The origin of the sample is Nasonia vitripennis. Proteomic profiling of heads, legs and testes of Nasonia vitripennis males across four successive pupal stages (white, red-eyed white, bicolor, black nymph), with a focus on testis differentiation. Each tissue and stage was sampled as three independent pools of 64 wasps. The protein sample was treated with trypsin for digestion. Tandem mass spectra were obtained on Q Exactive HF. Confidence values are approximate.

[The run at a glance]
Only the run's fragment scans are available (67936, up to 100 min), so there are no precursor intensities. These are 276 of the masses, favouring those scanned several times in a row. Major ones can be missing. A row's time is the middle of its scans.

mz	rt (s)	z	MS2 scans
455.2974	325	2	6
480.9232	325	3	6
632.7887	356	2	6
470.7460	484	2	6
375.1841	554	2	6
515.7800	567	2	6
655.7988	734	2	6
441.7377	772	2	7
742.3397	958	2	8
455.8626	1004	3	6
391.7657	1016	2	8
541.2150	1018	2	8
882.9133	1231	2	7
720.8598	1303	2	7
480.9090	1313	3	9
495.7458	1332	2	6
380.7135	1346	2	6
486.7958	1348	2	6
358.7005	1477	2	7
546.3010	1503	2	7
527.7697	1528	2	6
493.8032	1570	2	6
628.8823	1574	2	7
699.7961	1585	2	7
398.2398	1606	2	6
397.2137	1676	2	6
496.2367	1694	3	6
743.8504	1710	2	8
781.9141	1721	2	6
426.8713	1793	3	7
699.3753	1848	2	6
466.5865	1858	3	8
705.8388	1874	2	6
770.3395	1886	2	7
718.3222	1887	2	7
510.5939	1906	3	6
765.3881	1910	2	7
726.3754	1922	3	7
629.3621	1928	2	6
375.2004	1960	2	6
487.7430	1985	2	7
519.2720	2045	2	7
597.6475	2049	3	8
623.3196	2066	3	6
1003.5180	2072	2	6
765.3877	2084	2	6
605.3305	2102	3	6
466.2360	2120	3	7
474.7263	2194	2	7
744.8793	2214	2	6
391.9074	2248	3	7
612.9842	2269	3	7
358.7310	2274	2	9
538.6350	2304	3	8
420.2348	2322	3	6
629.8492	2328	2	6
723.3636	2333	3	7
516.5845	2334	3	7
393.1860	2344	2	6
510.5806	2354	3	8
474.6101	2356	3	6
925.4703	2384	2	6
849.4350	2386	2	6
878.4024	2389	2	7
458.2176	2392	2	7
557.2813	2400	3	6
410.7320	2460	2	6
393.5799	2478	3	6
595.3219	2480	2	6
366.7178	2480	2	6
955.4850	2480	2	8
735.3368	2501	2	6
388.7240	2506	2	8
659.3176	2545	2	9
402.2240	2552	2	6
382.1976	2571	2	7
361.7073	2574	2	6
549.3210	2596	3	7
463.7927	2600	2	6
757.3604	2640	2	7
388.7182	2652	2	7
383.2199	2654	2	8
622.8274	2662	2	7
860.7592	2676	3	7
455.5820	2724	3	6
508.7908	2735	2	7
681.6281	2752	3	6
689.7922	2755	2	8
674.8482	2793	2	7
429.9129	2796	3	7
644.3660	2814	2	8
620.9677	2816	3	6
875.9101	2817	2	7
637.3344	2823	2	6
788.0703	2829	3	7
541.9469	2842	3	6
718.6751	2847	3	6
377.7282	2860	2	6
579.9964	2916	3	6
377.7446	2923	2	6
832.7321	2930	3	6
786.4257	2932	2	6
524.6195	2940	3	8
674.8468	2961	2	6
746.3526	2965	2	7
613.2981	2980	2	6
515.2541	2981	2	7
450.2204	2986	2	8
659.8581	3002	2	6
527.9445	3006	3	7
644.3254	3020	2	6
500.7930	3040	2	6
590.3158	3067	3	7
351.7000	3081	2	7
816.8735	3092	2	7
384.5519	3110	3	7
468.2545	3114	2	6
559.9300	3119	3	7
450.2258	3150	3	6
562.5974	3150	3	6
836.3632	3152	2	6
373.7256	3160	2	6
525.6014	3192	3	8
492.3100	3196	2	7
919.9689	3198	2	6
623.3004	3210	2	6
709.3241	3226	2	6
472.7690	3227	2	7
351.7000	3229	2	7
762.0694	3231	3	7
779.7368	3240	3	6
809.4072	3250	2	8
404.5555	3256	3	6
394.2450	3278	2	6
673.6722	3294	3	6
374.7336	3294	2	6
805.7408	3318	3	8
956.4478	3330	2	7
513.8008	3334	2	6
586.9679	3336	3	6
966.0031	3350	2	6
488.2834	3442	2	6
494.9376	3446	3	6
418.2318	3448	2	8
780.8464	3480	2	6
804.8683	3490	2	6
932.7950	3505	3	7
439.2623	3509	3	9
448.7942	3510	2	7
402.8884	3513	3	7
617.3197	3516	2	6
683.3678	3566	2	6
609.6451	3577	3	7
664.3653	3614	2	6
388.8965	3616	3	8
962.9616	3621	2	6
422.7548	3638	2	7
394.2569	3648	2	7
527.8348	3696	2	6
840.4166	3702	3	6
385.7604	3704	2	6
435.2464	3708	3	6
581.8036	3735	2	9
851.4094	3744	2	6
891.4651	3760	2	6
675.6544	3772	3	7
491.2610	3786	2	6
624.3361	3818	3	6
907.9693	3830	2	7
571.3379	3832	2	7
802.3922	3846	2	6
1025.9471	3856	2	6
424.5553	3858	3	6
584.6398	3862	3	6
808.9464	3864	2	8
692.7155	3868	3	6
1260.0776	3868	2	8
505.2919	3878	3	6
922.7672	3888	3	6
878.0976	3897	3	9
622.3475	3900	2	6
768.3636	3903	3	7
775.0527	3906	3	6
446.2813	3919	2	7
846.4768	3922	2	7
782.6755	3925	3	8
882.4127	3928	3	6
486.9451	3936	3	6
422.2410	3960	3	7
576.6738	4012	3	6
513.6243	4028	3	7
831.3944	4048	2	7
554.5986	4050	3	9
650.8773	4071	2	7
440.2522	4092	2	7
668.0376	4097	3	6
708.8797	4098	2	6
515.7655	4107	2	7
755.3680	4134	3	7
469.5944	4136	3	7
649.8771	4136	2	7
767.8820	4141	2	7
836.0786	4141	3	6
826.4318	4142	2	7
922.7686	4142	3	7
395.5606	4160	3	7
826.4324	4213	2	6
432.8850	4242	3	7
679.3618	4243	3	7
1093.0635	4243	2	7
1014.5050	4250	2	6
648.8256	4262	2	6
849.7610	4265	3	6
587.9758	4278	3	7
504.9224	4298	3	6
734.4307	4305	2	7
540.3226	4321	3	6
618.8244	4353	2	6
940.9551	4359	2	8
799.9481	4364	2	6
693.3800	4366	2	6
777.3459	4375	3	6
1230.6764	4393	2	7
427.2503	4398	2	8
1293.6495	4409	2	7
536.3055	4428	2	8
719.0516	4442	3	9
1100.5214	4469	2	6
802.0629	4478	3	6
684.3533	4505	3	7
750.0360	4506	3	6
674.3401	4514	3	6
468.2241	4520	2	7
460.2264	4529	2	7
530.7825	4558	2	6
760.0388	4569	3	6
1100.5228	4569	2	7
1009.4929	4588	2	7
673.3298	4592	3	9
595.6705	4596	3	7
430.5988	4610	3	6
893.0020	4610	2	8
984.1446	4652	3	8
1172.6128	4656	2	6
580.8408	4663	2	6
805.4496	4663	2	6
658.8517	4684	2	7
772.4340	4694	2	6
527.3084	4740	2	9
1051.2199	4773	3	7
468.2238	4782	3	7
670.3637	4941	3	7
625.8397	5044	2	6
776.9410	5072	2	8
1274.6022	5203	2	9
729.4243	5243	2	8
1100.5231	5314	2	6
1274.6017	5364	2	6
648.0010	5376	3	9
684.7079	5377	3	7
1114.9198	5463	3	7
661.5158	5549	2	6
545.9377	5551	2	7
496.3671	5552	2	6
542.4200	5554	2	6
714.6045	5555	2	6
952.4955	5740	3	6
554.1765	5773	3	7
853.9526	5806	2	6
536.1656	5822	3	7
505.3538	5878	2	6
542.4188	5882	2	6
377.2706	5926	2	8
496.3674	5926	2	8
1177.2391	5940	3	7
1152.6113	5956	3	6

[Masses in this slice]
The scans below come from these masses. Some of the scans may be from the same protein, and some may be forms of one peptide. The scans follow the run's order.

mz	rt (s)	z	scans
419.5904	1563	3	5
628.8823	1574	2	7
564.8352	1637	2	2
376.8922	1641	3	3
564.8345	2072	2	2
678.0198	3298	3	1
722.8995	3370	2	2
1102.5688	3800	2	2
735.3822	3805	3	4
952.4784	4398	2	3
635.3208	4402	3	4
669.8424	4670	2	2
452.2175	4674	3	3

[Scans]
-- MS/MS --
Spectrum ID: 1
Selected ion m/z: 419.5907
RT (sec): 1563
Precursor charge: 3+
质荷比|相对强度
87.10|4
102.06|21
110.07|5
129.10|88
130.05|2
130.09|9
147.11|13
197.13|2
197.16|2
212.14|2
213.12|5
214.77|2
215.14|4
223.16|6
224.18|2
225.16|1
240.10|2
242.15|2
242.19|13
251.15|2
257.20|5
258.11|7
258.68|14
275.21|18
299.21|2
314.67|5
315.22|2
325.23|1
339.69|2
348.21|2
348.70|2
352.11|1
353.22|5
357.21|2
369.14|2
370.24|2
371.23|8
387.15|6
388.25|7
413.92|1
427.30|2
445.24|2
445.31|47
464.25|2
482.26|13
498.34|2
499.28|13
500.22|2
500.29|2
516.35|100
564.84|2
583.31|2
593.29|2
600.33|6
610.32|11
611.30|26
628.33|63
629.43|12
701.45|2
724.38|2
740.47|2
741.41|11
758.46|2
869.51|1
Putative peptide: KLEQEIAGLKK
Assignment confidence: almost certain, 99%
From: Myosin heavy chain, muscle (A0A7M7QTN5)
Ion assignments:
immonium E 102.06
y1-H2O 129.10
y1-NH3 130.09
y1 147.11
y4++ 223.16
b2-H2O 224.18
b2-NH3 225.16
int. EQ-H2O 240.10
int. IAG 242.15
b2 242.19
y2-H2O 257.20
int. EQ 258.11
y5++ 258.68
y2 275.21
int. GLK 299.21
b5++ 314.67
y6++ 315.22
b3-H2O 353.22
int. EQE-H2O 369.14
int. AGLK 370.24
b3 371.23
int. EQE 387.15
p-NH3+++ 413.92
y4 445.31
b4-NH3 482.26
b4 499.28
y5 516.35
y10++ 564.84
a5 600.33
b5-H2O 610.32
b5-NH3 611.30
b5 628.33
y6 629.43
b6-NH3 724.38
y7-H2O 740.47
b6 741.41
y8-NH3 869.51

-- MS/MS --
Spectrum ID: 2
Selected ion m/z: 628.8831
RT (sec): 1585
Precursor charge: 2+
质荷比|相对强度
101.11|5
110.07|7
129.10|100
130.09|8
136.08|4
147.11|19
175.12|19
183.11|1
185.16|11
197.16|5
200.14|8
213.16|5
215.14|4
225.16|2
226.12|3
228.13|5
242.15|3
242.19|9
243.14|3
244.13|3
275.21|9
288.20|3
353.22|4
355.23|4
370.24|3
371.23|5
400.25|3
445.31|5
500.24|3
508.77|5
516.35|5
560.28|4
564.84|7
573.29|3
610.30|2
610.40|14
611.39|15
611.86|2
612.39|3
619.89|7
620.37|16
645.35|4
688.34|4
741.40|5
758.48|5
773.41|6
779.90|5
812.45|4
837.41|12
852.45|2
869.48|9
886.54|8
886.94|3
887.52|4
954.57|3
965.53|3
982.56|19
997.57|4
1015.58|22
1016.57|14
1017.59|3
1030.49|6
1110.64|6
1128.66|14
The same neutral mass as scan 1, at another charge and at about the same time. Shared peaks include that scan's b2, b3, b6, y1, y2, y4, y5 and y10++.
Putative peptide: KLEQEIAGLKK
Assignment confidence: almost certain, 99%
From: Myosin heavy chain, muscle (A0A7M7QTN5)
Ion assignments:
a1 101.11
y1-H2O 129.10
y1-NH3 130.09
y1 147.11
b2-NH3 225.16
int. IAG 242.15
b2 242.19
y2 275.21
b3-H2O 353.22
int. IAGL 355.23
int. AGLK 370.24
b3 371.23
y4 445.31
y5 516.35
y10++ 564.84
p-H2O++ 619.89
p-NH3++ 620.37
b6 741.40
y7 758.48
b7 812.45
b8-NH3 852.45
b8 869.48
y8 886.54
b9-NH3 965.53
b9 982.56
y9-H2O 997.57
y9 1015.58
b10 1110.64
y10 1128.66

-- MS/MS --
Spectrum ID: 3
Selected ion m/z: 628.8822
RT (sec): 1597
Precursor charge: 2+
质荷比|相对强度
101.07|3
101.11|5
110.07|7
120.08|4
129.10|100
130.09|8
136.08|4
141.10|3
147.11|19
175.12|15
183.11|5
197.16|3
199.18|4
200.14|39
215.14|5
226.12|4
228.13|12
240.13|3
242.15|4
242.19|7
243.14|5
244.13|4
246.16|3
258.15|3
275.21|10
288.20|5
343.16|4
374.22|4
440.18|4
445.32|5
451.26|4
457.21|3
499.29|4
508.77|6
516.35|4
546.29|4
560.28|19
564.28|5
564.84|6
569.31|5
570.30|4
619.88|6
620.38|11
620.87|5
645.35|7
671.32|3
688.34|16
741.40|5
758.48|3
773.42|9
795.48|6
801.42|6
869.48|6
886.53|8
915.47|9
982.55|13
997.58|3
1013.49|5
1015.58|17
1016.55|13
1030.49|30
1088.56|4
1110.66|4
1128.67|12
Same neutral mass as scan 1, in a different charge state. Shared peaks include scan 1's b2, b4, b6, y1, y2, y4, y5 and y10++.
Putative peptide: KLEQEIAGLKK
Assignment confidence: almost certain, 99%
From: Myosin heavy chain, muscle (A0A7M7QTN5)
Ion assignments:
immonium Q 101.07
a1 101.11
y1-H2O 129.10
y1-NH3 130.09
y1 147.11
int. IAG 242.15
b2 242.19
y2 275.21
y4 445.32
b4 499.29
y5 516.35
y10++ 564.84
p-H2O++ 619.88
p-NH3++ 620.38
b6 741.40
y7 758.48
b8 869.48
y8 886.53
b9 982.55
y9-H2O 997.58
y9 1015.58
b10 1110.66
y10 1128.67
Likely co-fragmented peptide: NIDNLQGEQAR/2 at m/z 629.31, with y1 175.12, b2 228.13, y2 246.16, b3 343.16, y3 374.22, b4 457.21, y5 560.28, y6 688.34, y8 915.47, y9 1030.49

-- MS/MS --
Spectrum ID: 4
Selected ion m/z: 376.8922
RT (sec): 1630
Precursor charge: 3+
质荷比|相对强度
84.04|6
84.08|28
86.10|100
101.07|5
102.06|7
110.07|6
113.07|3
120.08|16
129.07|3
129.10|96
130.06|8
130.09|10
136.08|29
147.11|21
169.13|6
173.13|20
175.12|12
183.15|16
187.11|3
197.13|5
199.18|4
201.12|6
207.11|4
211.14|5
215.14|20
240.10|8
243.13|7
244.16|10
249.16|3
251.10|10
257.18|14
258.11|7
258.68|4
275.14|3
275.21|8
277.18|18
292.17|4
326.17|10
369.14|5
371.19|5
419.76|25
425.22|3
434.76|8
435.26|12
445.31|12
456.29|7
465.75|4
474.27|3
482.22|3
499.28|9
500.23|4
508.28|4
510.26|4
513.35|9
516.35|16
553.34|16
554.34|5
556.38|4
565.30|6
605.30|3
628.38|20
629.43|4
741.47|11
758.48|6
Relative to scan 3, the neutral mass is about 128.10 Da lighter. The peaks in common include that scan's y1, y2, y4, y5 and y7. Moved by the same mass: that scan's b4 to 371.19 (b3 here).
Putative peptide: LEQEIAGLKK
Assignment confidence: almost certain, 99%
From: Myosin heavy chain, muscle (A0A7M7QTN5)
Ion assignments:
immonium E-H2O 84.04
immonium K-NH3 84.08
immonium L/I 86.10
immonium Q 101.07
immonium E 102.06
y1-H2O 129.10
y1-NH3 130.09
y1 147.11
a2 215.14
b2 243.13
y5++ 258.68
y2 275.21
b3 371.19
y8-H2O++ 434.76
y8-NH3++ 435.26
y4 445.31
b4-H2O 482.22
y9-H2O++ 499.28
b4 500.23
y5 516.35
y6 629.43
y7 758.48

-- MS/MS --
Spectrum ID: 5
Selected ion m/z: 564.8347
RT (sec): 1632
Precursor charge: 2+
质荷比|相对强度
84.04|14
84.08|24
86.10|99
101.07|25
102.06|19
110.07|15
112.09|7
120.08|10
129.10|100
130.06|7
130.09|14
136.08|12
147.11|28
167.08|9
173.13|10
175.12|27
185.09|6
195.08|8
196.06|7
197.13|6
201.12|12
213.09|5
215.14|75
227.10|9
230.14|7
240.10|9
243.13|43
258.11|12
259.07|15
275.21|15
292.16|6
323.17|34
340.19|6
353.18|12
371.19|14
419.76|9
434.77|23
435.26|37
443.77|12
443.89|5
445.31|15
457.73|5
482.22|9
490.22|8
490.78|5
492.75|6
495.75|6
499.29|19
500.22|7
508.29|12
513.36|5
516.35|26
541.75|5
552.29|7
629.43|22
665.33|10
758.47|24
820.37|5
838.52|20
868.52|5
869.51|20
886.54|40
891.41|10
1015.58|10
Same neutral mass as scan 4, at another charge and at about the same time. The peaks in common include scan 4's b2, b3, y1, y2, y4, y5, y6 and y7.
Putative peptide: LEQEIAGLKK
Assignment confidence: almost certain, 99%
From: Myosin heavy chain, muscle (A0A7M7QTN5)
Ion assignments:
immonium E-H2O 84.04
immonium K-NH3 84.08
immonium L/I 86.10
immonium Q 101.07
immonium E 102.06
y1-H2O 129.10
y1-NH3 130.09
y1 147.11
a2 215.14
int. EQ-H2O 240.10
b2 243.13
int. EQ 258.11
y2 275.21
b3-H2O 353.18
b3 371.19
y8-H2O++ 434.77
y8-NH3++ 435.26
y8++ 443.77
y4 445.31
b4-H2O 482.22
y9-H2O++ 499.29
y9++ 508.29
y5 516.35
y6 629.43
y7 758.47
y8-H2O 868.52
y8-NH3 869.51
y8 886.54
y9 1015.58

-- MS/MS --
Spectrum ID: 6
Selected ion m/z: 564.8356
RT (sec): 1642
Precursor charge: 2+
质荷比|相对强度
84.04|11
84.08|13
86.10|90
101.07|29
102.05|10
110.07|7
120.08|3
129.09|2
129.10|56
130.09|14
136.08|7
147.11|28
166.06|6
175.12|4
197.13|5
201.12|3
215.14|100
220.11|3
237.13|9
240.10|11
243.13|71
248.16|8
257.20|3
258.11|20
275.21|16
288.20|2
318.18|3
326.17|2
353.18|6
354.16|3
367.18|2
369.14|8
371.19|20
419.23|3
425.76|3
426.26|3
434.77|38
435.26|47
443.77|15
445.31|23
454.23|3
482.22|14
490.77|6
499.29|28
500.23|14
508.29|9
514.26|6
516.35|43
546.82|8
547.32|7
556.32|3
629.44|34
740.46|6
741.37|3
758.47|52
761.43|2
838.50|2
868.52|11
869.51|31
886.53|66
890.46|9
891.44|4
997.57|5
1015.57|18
The same precursor as scan 5 and at about the same time. Recurring here: scan 5's y4, y5, y6, y7, y8, y8++, y9 and y9++.
Putative peptide: LEQEIAGLKK
Assignment confidence: almost certain, 99%
From: Myosin heavy chain, muscle (A0A7M7QTN5)
Ion assignments:
immonium E-H2O 84.04
immonium K-NH3 84.08
immonium L/I 86.10
immonium Q 101.07
immonium E 102.05
y1-H2O 129.10
y1-NH3 130.09
y1 147.11
a2 215.14
int. EQ-H2O 240.10
b2 243.13
y2-H2O 257.20
int. EQ 258.11
y2 275.21
b3-H2O 353.18
b3-NH3 354.16
b3 371.19
y8-H2O++ 434.77
y8-NH3++ 435.26
y8++ 443.77
y4 445.31
b4-H2O 482.22
y9-H2O++ 499.29
b4 500.23
y9++ 508.29
y5 516.35
p-NH3++ 556.32
y6 629.44
y7-H2O 740.46
b7 741.37
y7 758.47
y8-H2O 868.52
y8-NH3 869.51
y8 886.53
y9-H2O 997.57
y9 1015.57

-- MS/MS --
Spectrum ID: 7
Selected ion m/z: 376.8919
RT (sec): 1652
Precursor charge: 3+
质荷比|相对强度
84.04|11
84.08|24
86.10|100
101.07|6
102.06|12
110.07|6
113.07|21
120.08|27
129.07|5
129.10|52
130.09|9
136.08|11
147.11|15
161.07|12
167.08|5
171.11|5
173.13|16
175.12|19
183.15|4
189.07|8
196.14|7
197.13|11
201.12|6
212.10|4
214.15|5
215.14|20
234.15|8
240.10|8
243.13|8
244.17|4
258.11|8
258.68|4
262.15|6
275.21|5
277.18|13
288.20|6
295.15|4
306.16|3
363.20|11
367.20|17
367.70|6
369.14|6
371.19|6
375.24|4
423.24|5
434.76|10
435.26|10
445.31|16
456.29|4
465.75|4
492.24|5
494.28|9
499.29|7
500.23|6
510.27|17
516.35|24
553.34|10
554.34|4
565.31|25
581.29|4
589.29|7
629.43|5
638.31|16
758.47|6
The same precursor as scan 4 and at about the same time. Shared peaks include scan 4's b4, y1, y2, y4, y5, y5++, y6 and y7.
Putative peptide: LEQEIAGLKK
Assignment confidence: almost certain, 99%
From: Myosin heavy chain, muscle (A0A7M7QTN5)
Ion assignments:
immonium E-H2O 84.04
immonium K-NH3 84.08
immonium L/I 86.10
immonium Q 101.07
immonium E 102.06
y1-H2O 129.10
y1-NH3 130.09
y1 147.11
a2 215.14
b2 243.13
y5++ 258.68
y2 275.21
b3 371.19
y8-H2O++ 434.76
y8-NH3++ 435.26
y4 445.31
y9-H2O++ 499.29
b4 500.23
y5 516.35
y6 629.43
y7 758.47

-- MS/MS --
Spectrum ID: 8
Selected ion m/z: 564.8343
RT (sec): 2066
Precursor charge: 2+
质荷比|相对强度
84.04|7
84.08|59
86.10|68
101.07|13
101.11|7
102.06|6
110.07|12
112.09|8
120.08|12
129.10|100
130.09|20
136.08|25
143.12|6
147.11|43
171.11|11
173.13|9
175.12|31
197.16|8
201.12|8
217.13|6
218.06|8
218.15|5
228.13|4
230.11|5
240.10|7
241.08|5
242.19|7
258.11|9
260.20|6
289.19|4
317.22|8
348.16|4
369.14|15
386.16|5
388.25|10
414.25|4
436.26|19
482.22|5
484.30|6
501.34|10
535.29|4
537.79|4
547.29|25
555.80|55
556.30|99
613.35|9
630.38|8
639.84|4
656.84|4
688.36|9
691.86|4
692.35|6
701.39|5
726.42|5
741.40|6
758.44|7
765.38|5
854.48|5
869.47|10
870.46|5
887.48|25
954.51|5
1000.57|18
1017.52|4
Against scan 3, the neutral mass is about 128.10 Da lighter. Recurring here: scan 3's b2, b6, b8 and y1. Moved by the same mass: that scan's y4 to 317.22 (y3 here), y5 to 388.25 (y4 here), y7 to 630.38 (y6 here), y8 to 758.44 (y7 here), y9 to 887.48 (y8 here).
Putative peptide: KLEQEIAGLK
Assignment confidence: almost certain, 99%
From: Myosin heavy chain, muscle (A0A7M7QTN5)
Ion assignments:
immonium E-H2O 84.04
immonium K-NH3 84.08
immonium L/I 86.10
immonium Q 101.07
a1 101.11
immonium E 102.06
y1-H2O 129.10
y1-NH3 130.09
y1 147.11
b2 242.19
y2 260.20
y3 317.22
y4 388.25
y5 501.34
y6-NH3 613.35
y6 630.38
b6 741.40
y7 758.44
b8 869.47
y8-NH3 870.46
y8 887.48
y9 1000.57

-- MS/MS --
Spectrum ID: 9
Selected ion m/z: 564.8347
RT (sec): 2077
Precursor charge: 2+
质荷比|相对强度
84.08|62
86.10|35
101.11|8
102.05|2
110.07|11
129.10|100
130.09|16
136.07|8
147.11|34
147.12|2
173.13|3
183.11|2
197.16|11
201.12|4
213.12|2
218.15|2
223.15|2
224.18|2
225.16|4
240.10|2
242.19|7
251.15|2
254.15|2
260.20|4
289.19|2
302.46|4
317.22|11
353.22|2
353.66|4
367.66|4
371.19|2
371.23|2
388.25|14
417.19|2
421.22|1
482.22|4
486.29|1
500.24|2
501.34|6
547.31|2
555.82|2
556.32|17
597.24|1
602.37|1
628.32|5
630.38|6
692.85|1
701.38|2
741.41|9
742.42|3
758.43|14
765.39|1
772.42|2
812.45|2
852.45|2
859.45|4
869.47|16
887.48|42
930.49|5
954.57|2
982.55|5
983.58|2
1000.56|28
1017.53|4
The same precursor as scan 8 and at about the same time. Shared peaks include scan 8's y2, y3, y4, y5, y6, y7, y8 and y9.
Putative peptide: KLEQEIAGLK
Assignment confidence: almost certain, 99%
From: Myosin heavy chain, muscle (A0A7M7QTN5)
Ion assignments:
immonium K-NH3 84.08
immonium L/I 86.10
a1 101.11
immonium E 102.05
y1-H2O 129.10
y1-NH3 130.09
y1 147.11
b2-H2O 224.18
b2-NH3 225.16
b2 242.19
y2 260.20
y3 317.22
b3-H2O 353.22
y4 388.25
int. LEQE 500.24
y5 501.34
p-NH3++ 556.32
y6 630.38
b6 741.41
y7 758.43
b7 812.45
b8 869.47
y8 887.48
b9 982.55
y9 1000.56

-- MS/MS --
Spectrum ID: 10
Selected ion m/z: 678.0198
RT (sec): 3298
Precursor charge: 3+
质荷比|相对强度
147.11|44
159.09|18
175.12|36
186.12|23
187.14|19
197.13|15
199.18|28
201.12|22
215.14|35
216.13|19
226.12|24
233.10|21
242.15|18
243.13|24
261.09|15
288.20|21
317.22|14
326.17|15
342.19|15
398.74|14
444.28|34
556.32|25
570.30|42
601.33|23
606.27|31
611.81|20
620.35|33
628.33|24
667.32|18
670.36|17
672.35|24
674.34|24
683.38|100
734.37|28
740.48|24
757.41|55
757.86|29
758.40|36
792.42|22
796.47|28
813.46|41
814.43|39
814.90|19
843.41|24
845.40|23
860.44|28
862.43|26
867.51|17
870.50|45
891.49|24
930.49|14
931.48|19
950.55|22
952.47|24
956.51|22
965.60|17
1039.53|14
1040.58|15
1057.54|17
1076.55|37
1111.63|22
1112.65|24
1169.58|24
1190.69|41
Putative peptide: KDLEDLELTIQKSEQDK
Assignment confidence: almost certain, 99%
From: Myosin heavy chain, muscle (A0A7M7QTN5)
Ion assignments:
y1 147.11
a2 216.13
b2-H2O 226.12
y5 606.27
p-NH3+++ 672.35
y6 734.37
b13++ 757.41
b7 843.41
y7-NH3 845.40
y7 862.43
y16++ 952.47
b9-H2O 1039.53
b9 1057.54
y9 1076.55

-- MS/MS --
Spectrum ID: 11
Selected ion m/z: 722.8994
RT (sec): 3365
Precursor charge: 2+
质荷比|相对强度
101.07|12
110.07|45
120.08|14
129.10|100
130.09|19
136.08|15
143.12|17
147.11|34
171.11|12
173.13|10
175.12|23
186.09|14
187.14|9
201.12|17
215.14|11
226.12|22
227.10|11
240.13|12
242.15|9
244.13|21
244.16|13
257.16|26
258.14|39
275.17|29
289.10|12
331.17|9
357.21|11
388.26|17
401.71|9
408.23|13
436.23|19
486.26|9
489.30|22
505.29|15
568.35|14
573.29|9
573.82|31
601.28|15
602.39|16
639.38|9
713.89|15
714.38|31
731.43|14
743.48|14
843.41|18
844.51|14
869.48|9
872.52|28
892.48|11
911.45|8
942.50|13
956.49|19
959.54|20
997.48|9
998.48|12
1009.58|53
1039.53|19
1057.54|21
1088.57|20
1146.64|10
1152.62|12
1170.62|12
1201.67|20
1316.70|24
Compared with scan 10, this peptide measures about 587.25 Da lighter. Shared peaks include scan 10's b7, b9 and y1. Moved by the same mass: that scan's y7 to 275.17 (y2 here), y9 to 489.30 (y4 here).
Putative peptide: KDLEDLELTIQK
Assignment confidence: almost certain, 99%
From: Myosin heavy chain, muscle (A0A7M7QTN5)
Ion assignments:
immonium Q 101.07
y1-H2O 129.10
y1-NH3 130.09
y1 147.11
int. LT-CO 187.14
int. LT 215.14
b2-H2O 226.12
b2-NH3 227.10
int. IQ 242.15
b2 244.13
y2-H2O 257.16
y2-NH3 258.14
y2 275.17
b3 357.21
y3 388.26
b4 486.26
y4 489.30
a5 573.29
b5 601.28
y5 602.39
p-H2O++ 713.89
p-NH3++ 714.38
y6 731.43
b7 843.41
y7 844.51
y8-NH3 942.50
b8 956.49
y8 959.54
b9-H2O 1039.53
b9 1057.54
b10-H2O 1152.62
b10 1170.62
y10 1201.67
y11 1316.70

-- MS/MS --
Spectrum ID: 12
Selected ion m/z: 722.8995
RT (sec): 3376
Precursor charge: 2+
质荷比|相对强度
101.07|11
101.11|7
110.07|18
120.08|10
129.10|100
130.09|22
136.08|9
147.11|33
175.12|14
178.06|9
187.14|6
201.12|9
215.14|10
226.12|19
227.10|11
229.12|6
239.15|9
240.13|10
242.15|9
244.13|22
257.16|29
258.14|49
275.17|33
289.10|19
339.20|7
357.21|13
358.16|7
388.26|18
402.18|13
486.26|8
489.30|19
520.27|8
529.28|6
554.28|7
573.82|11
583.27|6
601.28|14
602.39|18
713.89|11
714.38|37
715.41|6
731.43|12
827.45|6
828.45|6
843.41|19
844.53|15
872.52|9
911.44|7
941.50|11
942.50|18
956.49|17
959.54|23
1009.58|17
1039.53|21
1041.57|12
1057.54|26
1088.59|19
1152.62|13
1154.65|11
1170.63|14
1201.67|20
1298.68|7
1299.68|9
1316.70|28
Same precursor as scan 11 and at about the same time. Recurring here: scan 11's y2, y3, y4, y5, y6, y8, y10 and y11.
Putative peptide: KDLEDLELTIQK
Assignment confidence: almost certain, 99%
From: Myosin heavy chain, muscle (A0A7M7QTN5)
Ion assignments:
immonium Q 101.07
a1 101.11
y1-H2O 129.10
y1-NH3 130.09
y1 147.11
int. LT-CO 187.14
int. DL-CO 201.12
int. LT 215.14
b2-H2O 226.12
b2-NH3 227.10
int. DL 229.12
int. IQ 242.15
b2 244.13
y2-H2O 257.16
y2-NH3 258.14
y2 275.17
b3-H2O 339.20
b3 357.21
int. DLE 358.16
y3 388.26
b4 486.26
y4 489.30
b9-H2O++ 520.27
b9++ 529.28
b5-H2O 583.27
b5 601.28
y5 602.39
p-H2O++ 713.89
p-NH3++ 714.38
y6 731.43
b7 843.41
b8 956.49
y8 959.54
b9-H2O 1039.53
b9 1057.54
y9 1088.59
b10-H2O 1152.62
b10 1170.63
y10 1201.67
b11 1298.68
b11 M+1 1299.68
y11 1316.70

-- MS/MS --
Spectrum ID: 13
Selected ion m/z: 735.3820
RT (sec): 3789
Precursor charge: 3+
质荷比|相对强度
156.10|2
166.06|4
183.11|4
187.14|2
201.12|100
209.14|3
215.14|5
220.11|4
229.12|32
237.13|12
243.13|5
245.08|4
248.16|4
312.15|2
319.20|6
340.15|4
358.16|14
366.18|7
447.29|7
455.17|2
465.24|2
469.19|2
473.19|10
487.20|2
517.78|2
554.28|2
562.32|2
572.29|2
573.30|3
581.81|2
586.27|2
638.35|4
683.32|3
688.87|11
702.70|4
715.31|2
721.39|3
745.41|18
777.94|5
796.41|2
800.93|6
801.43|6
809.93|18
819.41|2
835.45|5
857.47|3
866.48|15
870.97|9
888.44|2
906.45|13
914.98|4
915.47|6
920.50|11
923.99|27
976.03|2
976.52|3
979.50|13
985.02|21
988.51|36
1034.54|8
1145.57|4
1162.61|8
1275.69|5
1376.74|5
Putative peptide: DLEDLELTIQKSEQDKATK
Assignment confidence: almost certain, 99%
From: Myosin heavy chain, muscle (A0A7M7QTN5)
Ion assignments:
int. LT-CO 187.14
a2 201.12
int. LT 215.14
b2 229.12
int. LE 243.13
int. ED 245.08
y2 248.16
y3 319.20
b3-H2O 340.15
b3 358.16
y4 447.29
b4-H2O 455.17
b4 473.19
int. EDLE 487.20
y9++ 517.78
y5 562.32
y10-NH3++ 573.30
y10++ 581.81
b5 586.27
y11++ 638.35
y12++ 688.87
b6 715.31
y13++ 745.41
y14-H2O++ 800.93
y14-NH3++ 801.43
y14++ 809.93
y7 819.41
y15-H2O++ 857.47
y15++ 866.48
y8-H2O 888.44
y8 906.45
y16-H2O++ 914.98
y16-NH3++ 915.47
y16++ 923.99
y17-H2O++ 979.50
y17++ 988.51
y9 1034.54
y10-NH3 1145.57
y10 1162.61
y11 1275.69
y12 1376.74

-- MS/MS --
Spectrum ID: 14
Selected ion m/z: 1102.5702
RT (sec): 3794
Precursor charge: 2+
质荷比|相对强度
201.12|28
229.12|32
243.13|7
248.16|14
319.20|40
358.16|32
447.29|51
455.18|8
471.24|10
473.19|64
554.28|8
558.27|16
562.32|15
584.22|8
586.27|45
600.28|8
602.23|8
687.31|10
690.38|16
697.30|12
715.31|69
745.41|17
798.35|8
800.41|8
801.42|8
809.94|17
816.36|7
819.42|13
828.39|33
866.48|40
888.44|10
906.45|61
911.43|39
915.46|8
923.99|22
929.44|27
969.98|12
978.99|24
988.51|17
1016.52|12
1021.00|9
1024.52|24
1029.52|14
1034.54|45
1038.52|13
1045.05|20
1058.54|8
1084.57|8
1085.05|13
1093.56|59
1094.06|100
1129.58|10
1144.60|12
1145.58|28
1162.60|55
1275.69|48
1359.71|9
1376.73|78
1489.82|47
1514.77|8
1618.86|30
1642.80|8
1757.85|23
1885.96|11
The same neutral mass as scan 13, at another charge and at about the same time. Shared peaks include that scan's y10, y11, y12, y13++, y14++, y15++, y16++ and y17++.
Putative peptide: DLEDLELTIQKSEQDKATK
Assignment confidence: almost certain, 99%
From: Myosin heavy chain, muscle (A0A7M7QTN5)
Ion assignments:
a2 201.12
b2 229.12
int. LE 243.13
y2 248.16
y3 319.20
b3 358.16
y4 447.29
b4-H2O 455.18
int. LEDL 471.24
b4 473.19
a5 558.27
y5 562.32
b5 586.27
a6 687.31
y6 690.38
b6-H2O 697.30
b6 715.31
y13++ 745.41
a7 800.41
y14++ 809.94
y7 819.42
b7 828.39
y15++ 866.48
y8-H2O 888.44
y8 906.45
b8-H2O 911.43
y16++ 923.99
b8 929.44
b17-H2O++ 969.98
b17++ 978.99
y17++ 988.51
b18-NH3++ 1021.00
b9-H2O 1024.52
b18++ 1029.52
y9 1034.54
y18++ 1045.05
p-H2O++ 1093.56
p-NH3++ 1094.06
y10-H2O 1144.60
y10-NH3 1145.58
y10 1162.60
y11 1275.69
y12-NH3 1359.71
y12 1376.73
y13 1489.82
y14 1618.86
b15 1757.85

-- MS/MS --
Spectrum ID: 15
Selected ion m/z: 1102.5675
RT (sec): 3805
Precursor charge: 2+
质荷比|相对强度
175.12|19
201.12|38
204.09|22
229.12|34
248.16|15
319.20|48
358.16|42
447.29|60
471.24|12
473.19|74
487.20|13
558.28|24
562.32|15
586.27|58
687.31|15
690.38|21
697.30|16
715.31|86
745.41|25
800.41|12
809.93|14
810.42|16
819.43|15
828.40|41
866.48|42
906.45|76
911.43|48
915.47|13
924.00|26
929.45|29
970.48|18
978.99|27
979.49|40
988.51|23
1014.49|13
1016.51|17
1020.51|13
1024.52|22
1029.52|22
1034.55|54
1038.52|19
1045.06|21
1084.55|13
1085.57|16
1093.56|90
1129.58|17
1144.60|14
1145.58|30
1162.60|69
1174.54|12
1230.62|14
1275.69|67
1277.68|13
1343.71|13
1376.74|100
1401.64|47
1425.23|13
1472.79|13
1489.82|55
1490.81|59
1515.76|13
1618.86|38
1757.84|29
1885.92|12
The same neutral mass as scan 13, at another charge and at about the same time. The peaks in common include that scan's y10, y11, y12, y13++, y14++, y15++, y16++ and y17++.
Putative peptide: DLEDLELTIQKSEQDKATK
Assignment confidence: almost certain, 99%
From: Myosin heavy chain, muscle (A0A7M7QTN5)
Ion assignments:
a2 201.12
b2 229.12
y2 248.16
y3 319.20
b3 358.16
y4 447.29
int. LEDL 471.24
b4 473.19
int. EDLE 487.20
a5 558.28
y5 562.32
b5 586.27
a6 687.31
y6 690.38
b6-H2O 697.30
b6 715.31
y13++ 745.41
y14++ 809.93
b7 828.40
y15++ 866.48
y8 906.45
b8-H2O 911.43
y16-NH3++ 915.47
y16++ 924.00
b8 929.45
b17-NH3++ 970.48
b17++ 978.99
y17-H2O++ 979.49
y17++ 988.51
b18-H2O++ 1020.51
b9-H2O 1024.52
b18++ 1029.52
y9 1034.55
y18++ 1045.06
p-H2O++ 1093.56
y10-H2O 1144.60
y10-NH3 1145.58
y10 1162.60
y11 1275.69
y12 1376.74
y13-NH3 1472.79
y13 1489.82
y13 M+1 1490.81
y14 1618.86
b15 1757.84
b16 1885.92

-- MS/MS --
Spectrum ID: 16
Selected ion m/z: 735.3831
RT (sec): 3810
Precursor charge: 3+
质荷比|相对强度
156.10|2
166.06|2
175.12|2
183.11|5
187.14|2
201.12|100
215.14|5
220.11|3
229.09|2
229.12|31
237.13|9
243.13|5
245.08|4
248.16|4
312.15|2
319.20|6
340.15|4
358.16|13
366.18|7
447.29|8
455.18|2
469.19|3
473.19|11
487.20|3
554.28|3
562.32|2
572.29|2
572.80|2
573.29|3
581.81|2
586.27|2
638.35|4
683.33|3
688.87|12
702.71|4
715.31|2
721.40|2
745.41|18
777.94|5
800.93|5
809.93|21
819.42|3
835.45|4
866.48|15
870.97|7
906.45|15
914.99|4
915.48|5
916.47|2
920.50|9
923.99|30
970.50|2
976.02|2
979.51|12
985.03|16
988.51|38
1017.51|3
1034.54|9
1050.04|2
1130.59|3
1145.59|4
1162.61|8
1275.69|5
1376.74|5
Same neutral mass as scan 14, at another charge and at about the same time. Shared peaks include that scan's y10, y11, y12, y13++, y14++, y15++, y16++ and y17++.
Putative peptide: DLEDLELTIQKSEQDKATK
Assignment confidence: almost certain, 99%
From: Myosin heavy chain, muscle (A0A7M7QTN5)
Ion assignments:
int. LT-CO 187.14
a2 201.12
int. LT 215.14
b2 229.12
int. LE 243.13
int. ED 245.08
y2 248.16
y3 319.20
b3-H2O 340.15
b3 358.16
y4 447.29
b4-H2O 455.18
b4 473.19
int. EDLE 487.20
y5 562.32
y10-H2O++ 572.80
y10-NH3++ 573.29
y10++ 581.81
b5 586.27
y11++ 638.35
y12++ 688.87
b6 715.31
y13++ 745.41
y14-H2O++ 800.93
y14++ 809.93
y7 819.42
y15++ 866.48
y8 906.45
y16-H2O++ 914.99
y16-NH3++ 915.48
y16++ 923.99
y17-H2O++ 979.51
y17++ 988.51
y9-NH3 1017.51
y9 1034.54
y10-NH3 1145.59
y10 1162.61
y11 1275.69
y12 1376.74

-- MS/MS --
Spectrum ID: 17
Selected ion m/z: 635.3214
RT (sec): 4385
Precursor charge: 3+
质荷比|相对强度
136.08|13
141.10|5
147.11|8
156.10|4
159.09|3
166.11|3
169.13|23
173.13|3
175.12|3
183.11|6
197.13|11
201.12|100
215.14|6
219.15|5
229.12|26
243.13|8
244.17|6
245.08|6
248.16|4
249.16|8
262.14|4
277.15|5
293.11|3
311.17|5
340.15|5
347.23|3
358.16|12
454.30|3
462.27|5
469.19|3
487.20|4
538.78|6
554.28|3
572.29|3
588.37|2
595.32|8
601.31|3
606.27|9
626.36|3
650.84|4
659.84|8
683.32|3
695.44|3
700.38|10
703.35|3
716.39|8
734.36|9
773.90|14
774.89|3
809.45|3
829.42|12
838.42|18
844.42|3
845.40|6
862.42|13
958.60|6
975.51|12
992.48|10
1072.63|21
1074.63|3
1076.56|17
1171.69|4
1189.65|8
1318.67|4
Compared with scan 10, the neutral mass is about 128.10 Da lighter. Shared peaks include that scan's y1, y5, y6, y7 and y9.
Putative peptide: DLEDLELTIQKSEQDK
Assignment confidence: almost certain, 99%
From: Myosin heavy chain, muscle (A0A7M7QTN5)
Ion assignments:
y1 147.11
int. LT-H2O 197.13
a2 201.12
int. LT 215.14
b2 229.12
int. LE 243.13
int. ED 245.08
y2 262.14
b3-H2O 340.15
b3 358.16
int. EDLE 487.20
y9++ 538.78
y10++ 595.32
y5 606.27
y11-H2O++ 650.84
y11++ 659.84
y12++ 716.39
y6 734.36
y13++ 773.90
y14-H2O++ 829.42
y14++ 838.42
y7-H2O 844.42
y7-NH3 845.40
y7 862.42
y8 975.51
y9 1076.56
y10 1189.65
y11 1318.67

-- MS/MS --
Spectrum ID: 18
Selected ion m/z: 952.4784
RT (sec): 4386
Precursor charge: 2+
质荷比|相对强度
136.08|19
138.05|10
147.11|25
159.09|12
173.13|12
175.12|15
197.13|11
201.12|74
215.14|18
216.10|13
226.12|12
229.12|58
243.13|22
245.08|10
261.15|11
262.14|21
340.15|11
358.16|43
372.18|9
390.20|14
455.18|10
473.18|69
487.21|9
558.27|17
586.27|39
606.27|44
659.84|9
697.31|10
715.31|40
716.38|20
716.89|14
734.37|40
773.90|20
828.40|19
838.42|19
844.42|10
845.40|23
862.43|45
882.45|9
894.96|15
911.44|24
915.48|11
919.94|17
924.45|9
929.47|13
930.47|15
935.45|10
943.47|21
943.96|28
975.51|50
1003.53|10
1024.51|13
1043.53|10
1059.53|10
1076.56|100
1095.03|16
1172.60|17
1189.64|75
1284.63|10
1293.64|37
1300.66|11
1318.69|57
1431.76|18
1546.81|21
Same neutral mass as scan 17, in a different charge state and at about the same time. The peaks in common include scan 17's y7, y8, y9, y10, y11, y11++, y13++ and y14++.
Putative peptide: DLEDLELTIQKSEQDK
Assignment confidence: almost certain, 99%
From: Myosin heavy chain, muscle (A0A7M7QTN5)
Ion assignments:
y1 147.11
int. LT-H2O 197.13
a2 201.12
int. LT 215.14
b2 229.12
int. LE 243.13
int. ED 245.08
y2 262.14
b3-H2O 340.15
b3 358.16
y3 390.20
b4-H2O 455.18
b4 473.18
int. EDLE 487.21
a5 558.27
b5 586.27
y5 606.27
y11++ 659.84
b6-H2O 697.31
b6 715.31
y6 734.37
y13++ 773.90
b7 828.40
y14++ 838.42
y7-H2O 844.42
y7-NH3 845.40
y7 862.43
y15++ 894.96
b8-H2O 911.44
p-H2O++ 943.47
p-NH3++ 943.96
y8 975.51
b9-H2O 1024.51
y9-NH3 1059.53
y9 1076.56
y10-NH3 1172.60
y10 1189.64
y11-H2O 1300.66
y11 1318.69
y12 1431.76
y13 1546.81

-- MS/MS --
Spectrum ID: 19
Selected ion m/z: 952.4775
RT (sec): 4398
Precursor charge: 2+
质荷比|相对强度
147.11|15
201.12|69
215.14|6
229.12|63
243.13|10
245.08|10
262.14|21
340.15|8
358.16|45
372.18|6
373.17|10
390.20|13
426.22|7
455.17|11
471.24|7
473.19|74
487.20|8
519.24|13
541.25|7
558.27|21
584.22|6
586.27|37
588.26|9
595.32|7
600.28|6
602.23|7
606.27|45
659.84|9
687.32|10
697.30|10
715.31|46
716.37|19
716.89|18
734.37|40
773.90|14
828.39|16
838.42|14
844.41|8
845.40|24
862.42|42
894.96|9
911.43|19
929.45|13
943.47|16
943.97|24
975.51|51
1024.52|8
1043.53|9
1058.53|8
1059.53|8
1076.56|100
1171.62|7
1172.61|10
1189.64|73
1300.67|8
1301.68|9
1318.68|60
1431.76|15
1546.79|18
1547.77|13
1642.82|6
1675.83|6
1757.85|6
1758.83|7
Same precursor as scan 18 and at about the same time. Recurring here: scan 18's y10, y11, y11++, y12, y13, y13++, y14++ and y15++.
Putative peptide: DLEDLELTIQKSEQDK
Assignment confidence: almost certain, 99%
From: Myosin heavy chain, muscle (A0A7M7QTN5)
Ion assignments:
y1 147.11
a2 201.12
int. LT 215.14
b2 229.12
int. LE 243.13
int. ED 245.08
y2 262.14
b3-H2O 340.15
b3 358.16
y3-H2O 372.18
y3-NH3 373.17
y3 390.20
b4-H2O 455.17
int. LEDL 471.24
b4 473.19
int. EDLE 487.20
y4 519.24
a5 558.27
b5 586.27
y5-H2O 588.26
y10++ 595.32
y5 606.27
y11++ 659.84
a6 687.32
b6-H2O 697.30
b6 715.31
y6 734.37
y13++ 773.90
b7 828.39
y14++ 838.42
y7-H2O 844.41
y7-NH3 845.40
y7 862.42
y15++ 894.96
b8-H2O 911.43
b8 929.45
p-H2O++ 943.47
p-H2O++ M+1 943.97
y8 975.51
b9-H2O 1024.52
y9-NH3 1059.53
y9 1076.56
y10-H2O 1171.62
y10-NH3 1172.61
y10 1189.64
y11-H2O 1300.67
y11-H2O M+1 1301.68
y11 1318.68
y12 1431.76
y13 1546.79
b14 1642.82
y14 1675.83
b15 1757.85

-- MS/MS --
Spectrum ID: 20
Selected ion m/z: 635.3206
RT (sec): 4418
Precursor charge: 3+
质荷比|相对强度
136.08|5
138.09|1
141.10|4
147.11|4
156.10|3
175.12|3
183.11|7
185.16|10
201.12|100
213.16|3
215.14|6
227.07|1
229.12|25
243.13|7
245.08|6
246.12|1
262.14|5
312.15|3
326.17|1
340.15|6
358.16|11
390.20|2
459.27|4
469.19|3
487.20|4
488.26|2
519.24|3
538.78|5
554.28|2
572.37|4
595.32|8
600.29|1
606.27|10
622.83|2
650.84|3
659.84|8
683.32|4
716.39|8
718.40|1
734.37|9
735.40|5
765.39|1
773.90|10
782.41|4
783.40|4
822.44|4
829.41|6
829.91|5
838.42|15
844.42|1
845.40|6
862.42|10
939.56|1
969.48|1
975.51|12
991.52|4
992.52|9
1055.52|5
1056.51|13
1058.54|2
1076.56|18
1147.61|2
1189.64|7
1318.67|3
Same neutral mass as scan 19, in a different charge state and at about the same time. Shared peaks include that scan's y8, y9, y10, y10++, y11, y11++, y13++ and y14++.
Putative peptide: DLEDLELTIQKSEQDK
Assignment confidence: almost certain, 99%
From: Myosin heavy chain, muscle (A0A7M7QTN5)
Ion assignments:
y1 147.11
a2 201.12
int. LT 215.14
int. ED-H2O 227.07
b2 229.12
int. LE 243.13
int. ED 245.08
y2 262.14
b3-H2O 340.15
b3 358.16
y3 390.20
int. EDLE 487.20
y8++ 488.26
y4 519.24
y9++ 538.78
y10++ 595.32
y5 606.27
y11-H2O++ 650.84
y11++ 659.84
y12++ 716.39
y6 734.37
y13-NH3++ 765.39
y13++ 773.90
y14-H2O++ 829.41
y14-NH3++ 829.91
y14++ 838.42
y7-H2O 844.42
y7-NH3 845.40
y7 862.42
y8 975.51
y9-H2O 1058.54
y9 1076.56
y10 1189.64
y11 1318.67

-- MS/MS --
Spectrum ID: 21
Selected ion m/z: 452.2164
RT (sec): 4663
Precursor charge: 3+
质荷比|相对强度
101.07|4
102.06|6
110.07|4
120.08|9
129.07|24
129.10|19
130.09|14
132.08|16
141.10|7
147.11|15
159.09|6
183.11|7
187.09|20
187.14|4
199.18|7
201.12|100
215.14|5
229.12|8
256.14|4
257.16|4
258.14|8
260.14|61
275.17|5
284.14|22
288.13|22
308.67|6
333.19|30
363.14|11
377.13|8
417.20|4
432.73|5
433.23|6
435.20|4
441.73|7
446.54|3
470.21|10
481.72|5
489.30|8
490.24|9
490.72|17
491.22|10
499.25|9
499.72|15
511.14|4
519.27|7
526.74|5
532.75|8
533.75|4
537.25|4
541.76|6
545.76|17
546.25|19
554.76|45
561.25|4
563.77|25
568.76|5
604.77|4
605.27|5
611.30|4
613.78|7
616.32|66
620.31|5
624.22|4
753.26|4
Against scan 11, the neutral mass is about 90.16 Da lighter. Shared peaks include scan 11's y1, y2 and y4. Moved by the same mass: scan 11's b5 to 511.14 (b4 here), b7 to 753.26 (b6 here).
Putative peptide: DLEDLELTIQK plus a calcium ion in place of two protons (+37.947 Da), site not determined
Assignment confidence: highly likely, 90%
From: Myosin heavy chain, muscle (A0A7M7QTN5)
Ion assignments:
immonium Q 101.07
immonium E 102.06
y1-H2O 129.10
y1-NH3 130.09
y1 147.11
a2 201.12
b2 229.12
y2-H2O 257.16
y2-NH3 258.14
y2 275.17
p-NH3+++ 446.54
y4 489.30
y8-H2O++ 490.24
y8++ 499.25
b4 511.14
y9-H2O++ 554.76
y9++ 563.77
y10-H2O++ 611.30
y10++ 620.31
b5 624.22
b6 753.26

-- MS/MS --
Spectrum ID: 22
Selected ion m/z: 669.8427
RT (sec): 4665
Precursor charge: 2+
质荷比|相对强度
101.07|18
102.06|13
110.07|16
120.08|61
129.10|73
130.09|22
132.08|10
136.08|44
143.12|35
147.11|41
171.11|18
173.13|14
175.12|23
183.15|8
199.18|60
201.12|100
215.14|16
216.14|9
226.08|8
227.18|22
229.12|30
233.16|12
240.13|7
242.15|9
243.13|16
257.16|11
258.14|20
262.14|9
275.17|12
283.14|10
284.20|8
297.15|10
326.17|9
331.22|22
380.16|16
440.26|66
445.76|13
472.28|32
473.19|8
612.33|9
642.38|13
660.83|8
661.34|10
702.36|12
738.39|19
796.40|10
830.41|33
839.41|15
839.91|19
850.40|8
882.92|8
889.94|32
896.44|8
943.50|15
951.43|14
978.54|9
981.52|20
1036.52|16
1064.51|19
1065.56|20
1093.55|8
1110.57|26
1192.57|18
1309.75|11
Compared with scan 21, this peptide measures about 15.96 Da lighter. Shared peaks include that scan's b2, y1 and y2. Shifted by that mass, divided by the ion's charge: that scan's y10++ to 612.33.
Putative peptide: DLEDLELTIQK and a sodium ion in place of a proton (+21.982 Da), position not fixed by the fragments
Assignment confidence: highly likely, 90%
From: Myosin heavy chain, muscle (A0A7M7QTN5)
Ion assignments:
immonium Q 101.07
immonium E 102.06
y1-H2O 129.10
y1-NH3 130.09
y1 147.11
a2 201.12
b2 229.12
y2-H2O 257.16
y2-NH3 258.14
y2 275.17
y4-NH3 472.28
b4 473.19
y10++ 612.33
p-H2O++ 660.83
p-NH3++ 661.34
b8 951.43
y8 981.52
a9 1036.52
b9 1064.51
y9-NH3 1093.55
y9 1110.57
b10 1192.57

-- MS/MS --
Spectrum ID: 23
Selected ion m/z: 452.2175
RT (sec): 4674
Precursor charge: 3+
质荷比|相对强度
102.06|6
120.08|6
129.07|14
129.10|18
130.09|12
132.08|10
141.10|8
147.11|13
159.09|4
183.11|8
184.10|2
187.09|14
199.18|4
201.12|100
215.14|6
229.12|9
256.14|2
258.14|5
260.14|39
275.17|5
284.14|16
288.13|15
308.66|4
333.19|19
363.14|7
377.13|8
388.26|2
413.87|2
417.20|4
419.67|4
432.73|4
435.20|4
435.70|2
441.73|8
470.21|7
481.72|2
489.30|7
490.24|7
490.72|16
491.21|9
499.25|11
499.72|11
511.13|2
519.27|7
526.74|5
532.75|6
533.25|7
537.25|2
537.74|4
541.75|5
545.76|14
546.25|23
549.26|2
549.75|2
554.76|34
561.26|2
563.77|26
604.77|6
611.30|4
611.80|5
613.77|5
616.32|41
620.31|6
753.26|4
The same precursor as scan 21 and at about the same time. Shared peaks include that scan's b4, b6, y1, y2, y4, y8++, y9++ and y10++.
Putative peptide: DLEDLELTIQK, carrying a calcium ion in place of two protons (+37.947 Da) at an undetermined site
Assignment confidence: highly likely, 90%
From: Myosin heavy chain, muscle (A0A7M7QTN5)
Ion assignments:
immonium E 102.06
y1-H2O 129.10
y1-NH3 130.09
y1 147.11
a2 201.12
b2 229.12
y2-NH3 258.14
y2 275.17
y3 388.26
y10+++ 413.87
y4 489.30
y8-H2O++ 490.24
y8++ 499.25
b4 511.13
y9-H2O++ 554.76
y9++ 563.77
y10-H2O++ 611.30
y10-NH3++ 611.80
y10++ 620.31
b6 753.26

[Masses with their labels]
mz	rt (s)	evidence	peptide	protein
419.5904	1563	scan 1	KLEQEIAGLKK	Myosin heavy chain, muscle (A0A7M7QTN5)
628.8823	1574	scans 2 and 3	KLEQEIAGLKK	Myosin heavy chain, muscle (A0A7M7QTN5)
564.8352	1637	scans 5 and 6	LEQEIAGLKK	Myosin heavy chain, muscle (A0A7M7QTN5)
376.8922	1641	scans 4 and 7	LEQEIAGLKK	Myosin heavy chain, muscle (A0A7M7QTN5)
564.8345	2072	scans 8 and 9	KLEQEIAGLK	Myosin heavy chain, muscle (A0A7M7QTN5)
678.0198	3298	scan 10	KDLEDLELTIQKSEQDK	Myosin heavy chain, muscle (A0A7M7QTN5)
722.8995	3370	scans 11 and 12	KDLEDLELTIQK	Myosin heavy chain, muscle (A0A7M7QTN5)
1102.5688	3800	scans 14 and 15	DLEDLELTIQKSEQDKATK	Myosin heavy chain, muscle (A0A7M7QTN5)
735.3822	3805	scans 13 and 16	DLEDLELTIQKSEQDKATK	Myosin heavy chain, muscle (A0A7M7QTN5)
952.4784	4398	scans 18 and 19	DLEDLELTIQKSEQDK	Myosin heavy chain, muscle (A0A7M7QTN5)
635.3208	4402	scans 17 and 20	DLEDLELTIQKSEQDK	Myosin heavy chain, muscle (A0A7M7QTN5)
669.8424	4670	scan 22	DLEDLELTIQK plus a sodium ion in place of a proton (+21.982 Da), site not determined	Myosin heavy chain, muscle (A0A7M7QTN5)
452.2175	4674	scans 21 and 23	DLEDLELTIQK, carrying a calcium ion in place of two protons (+37.947 Da) at an undetermined site	Myosin heavy chain, muscle (A0A7M7QTN5)

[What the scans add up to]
- Scans 1, 2, 3, 4, 5, 6, 7, 8, 9, 10, 11, 12, 13, 14, 15, 16, 17, 18, 19, 20, 21, 22 and 23: 8 peptides of Myosin heavy chain, muscle (A0A7M7QTN5). These scans cover residues 944-973 of its 1965 residues.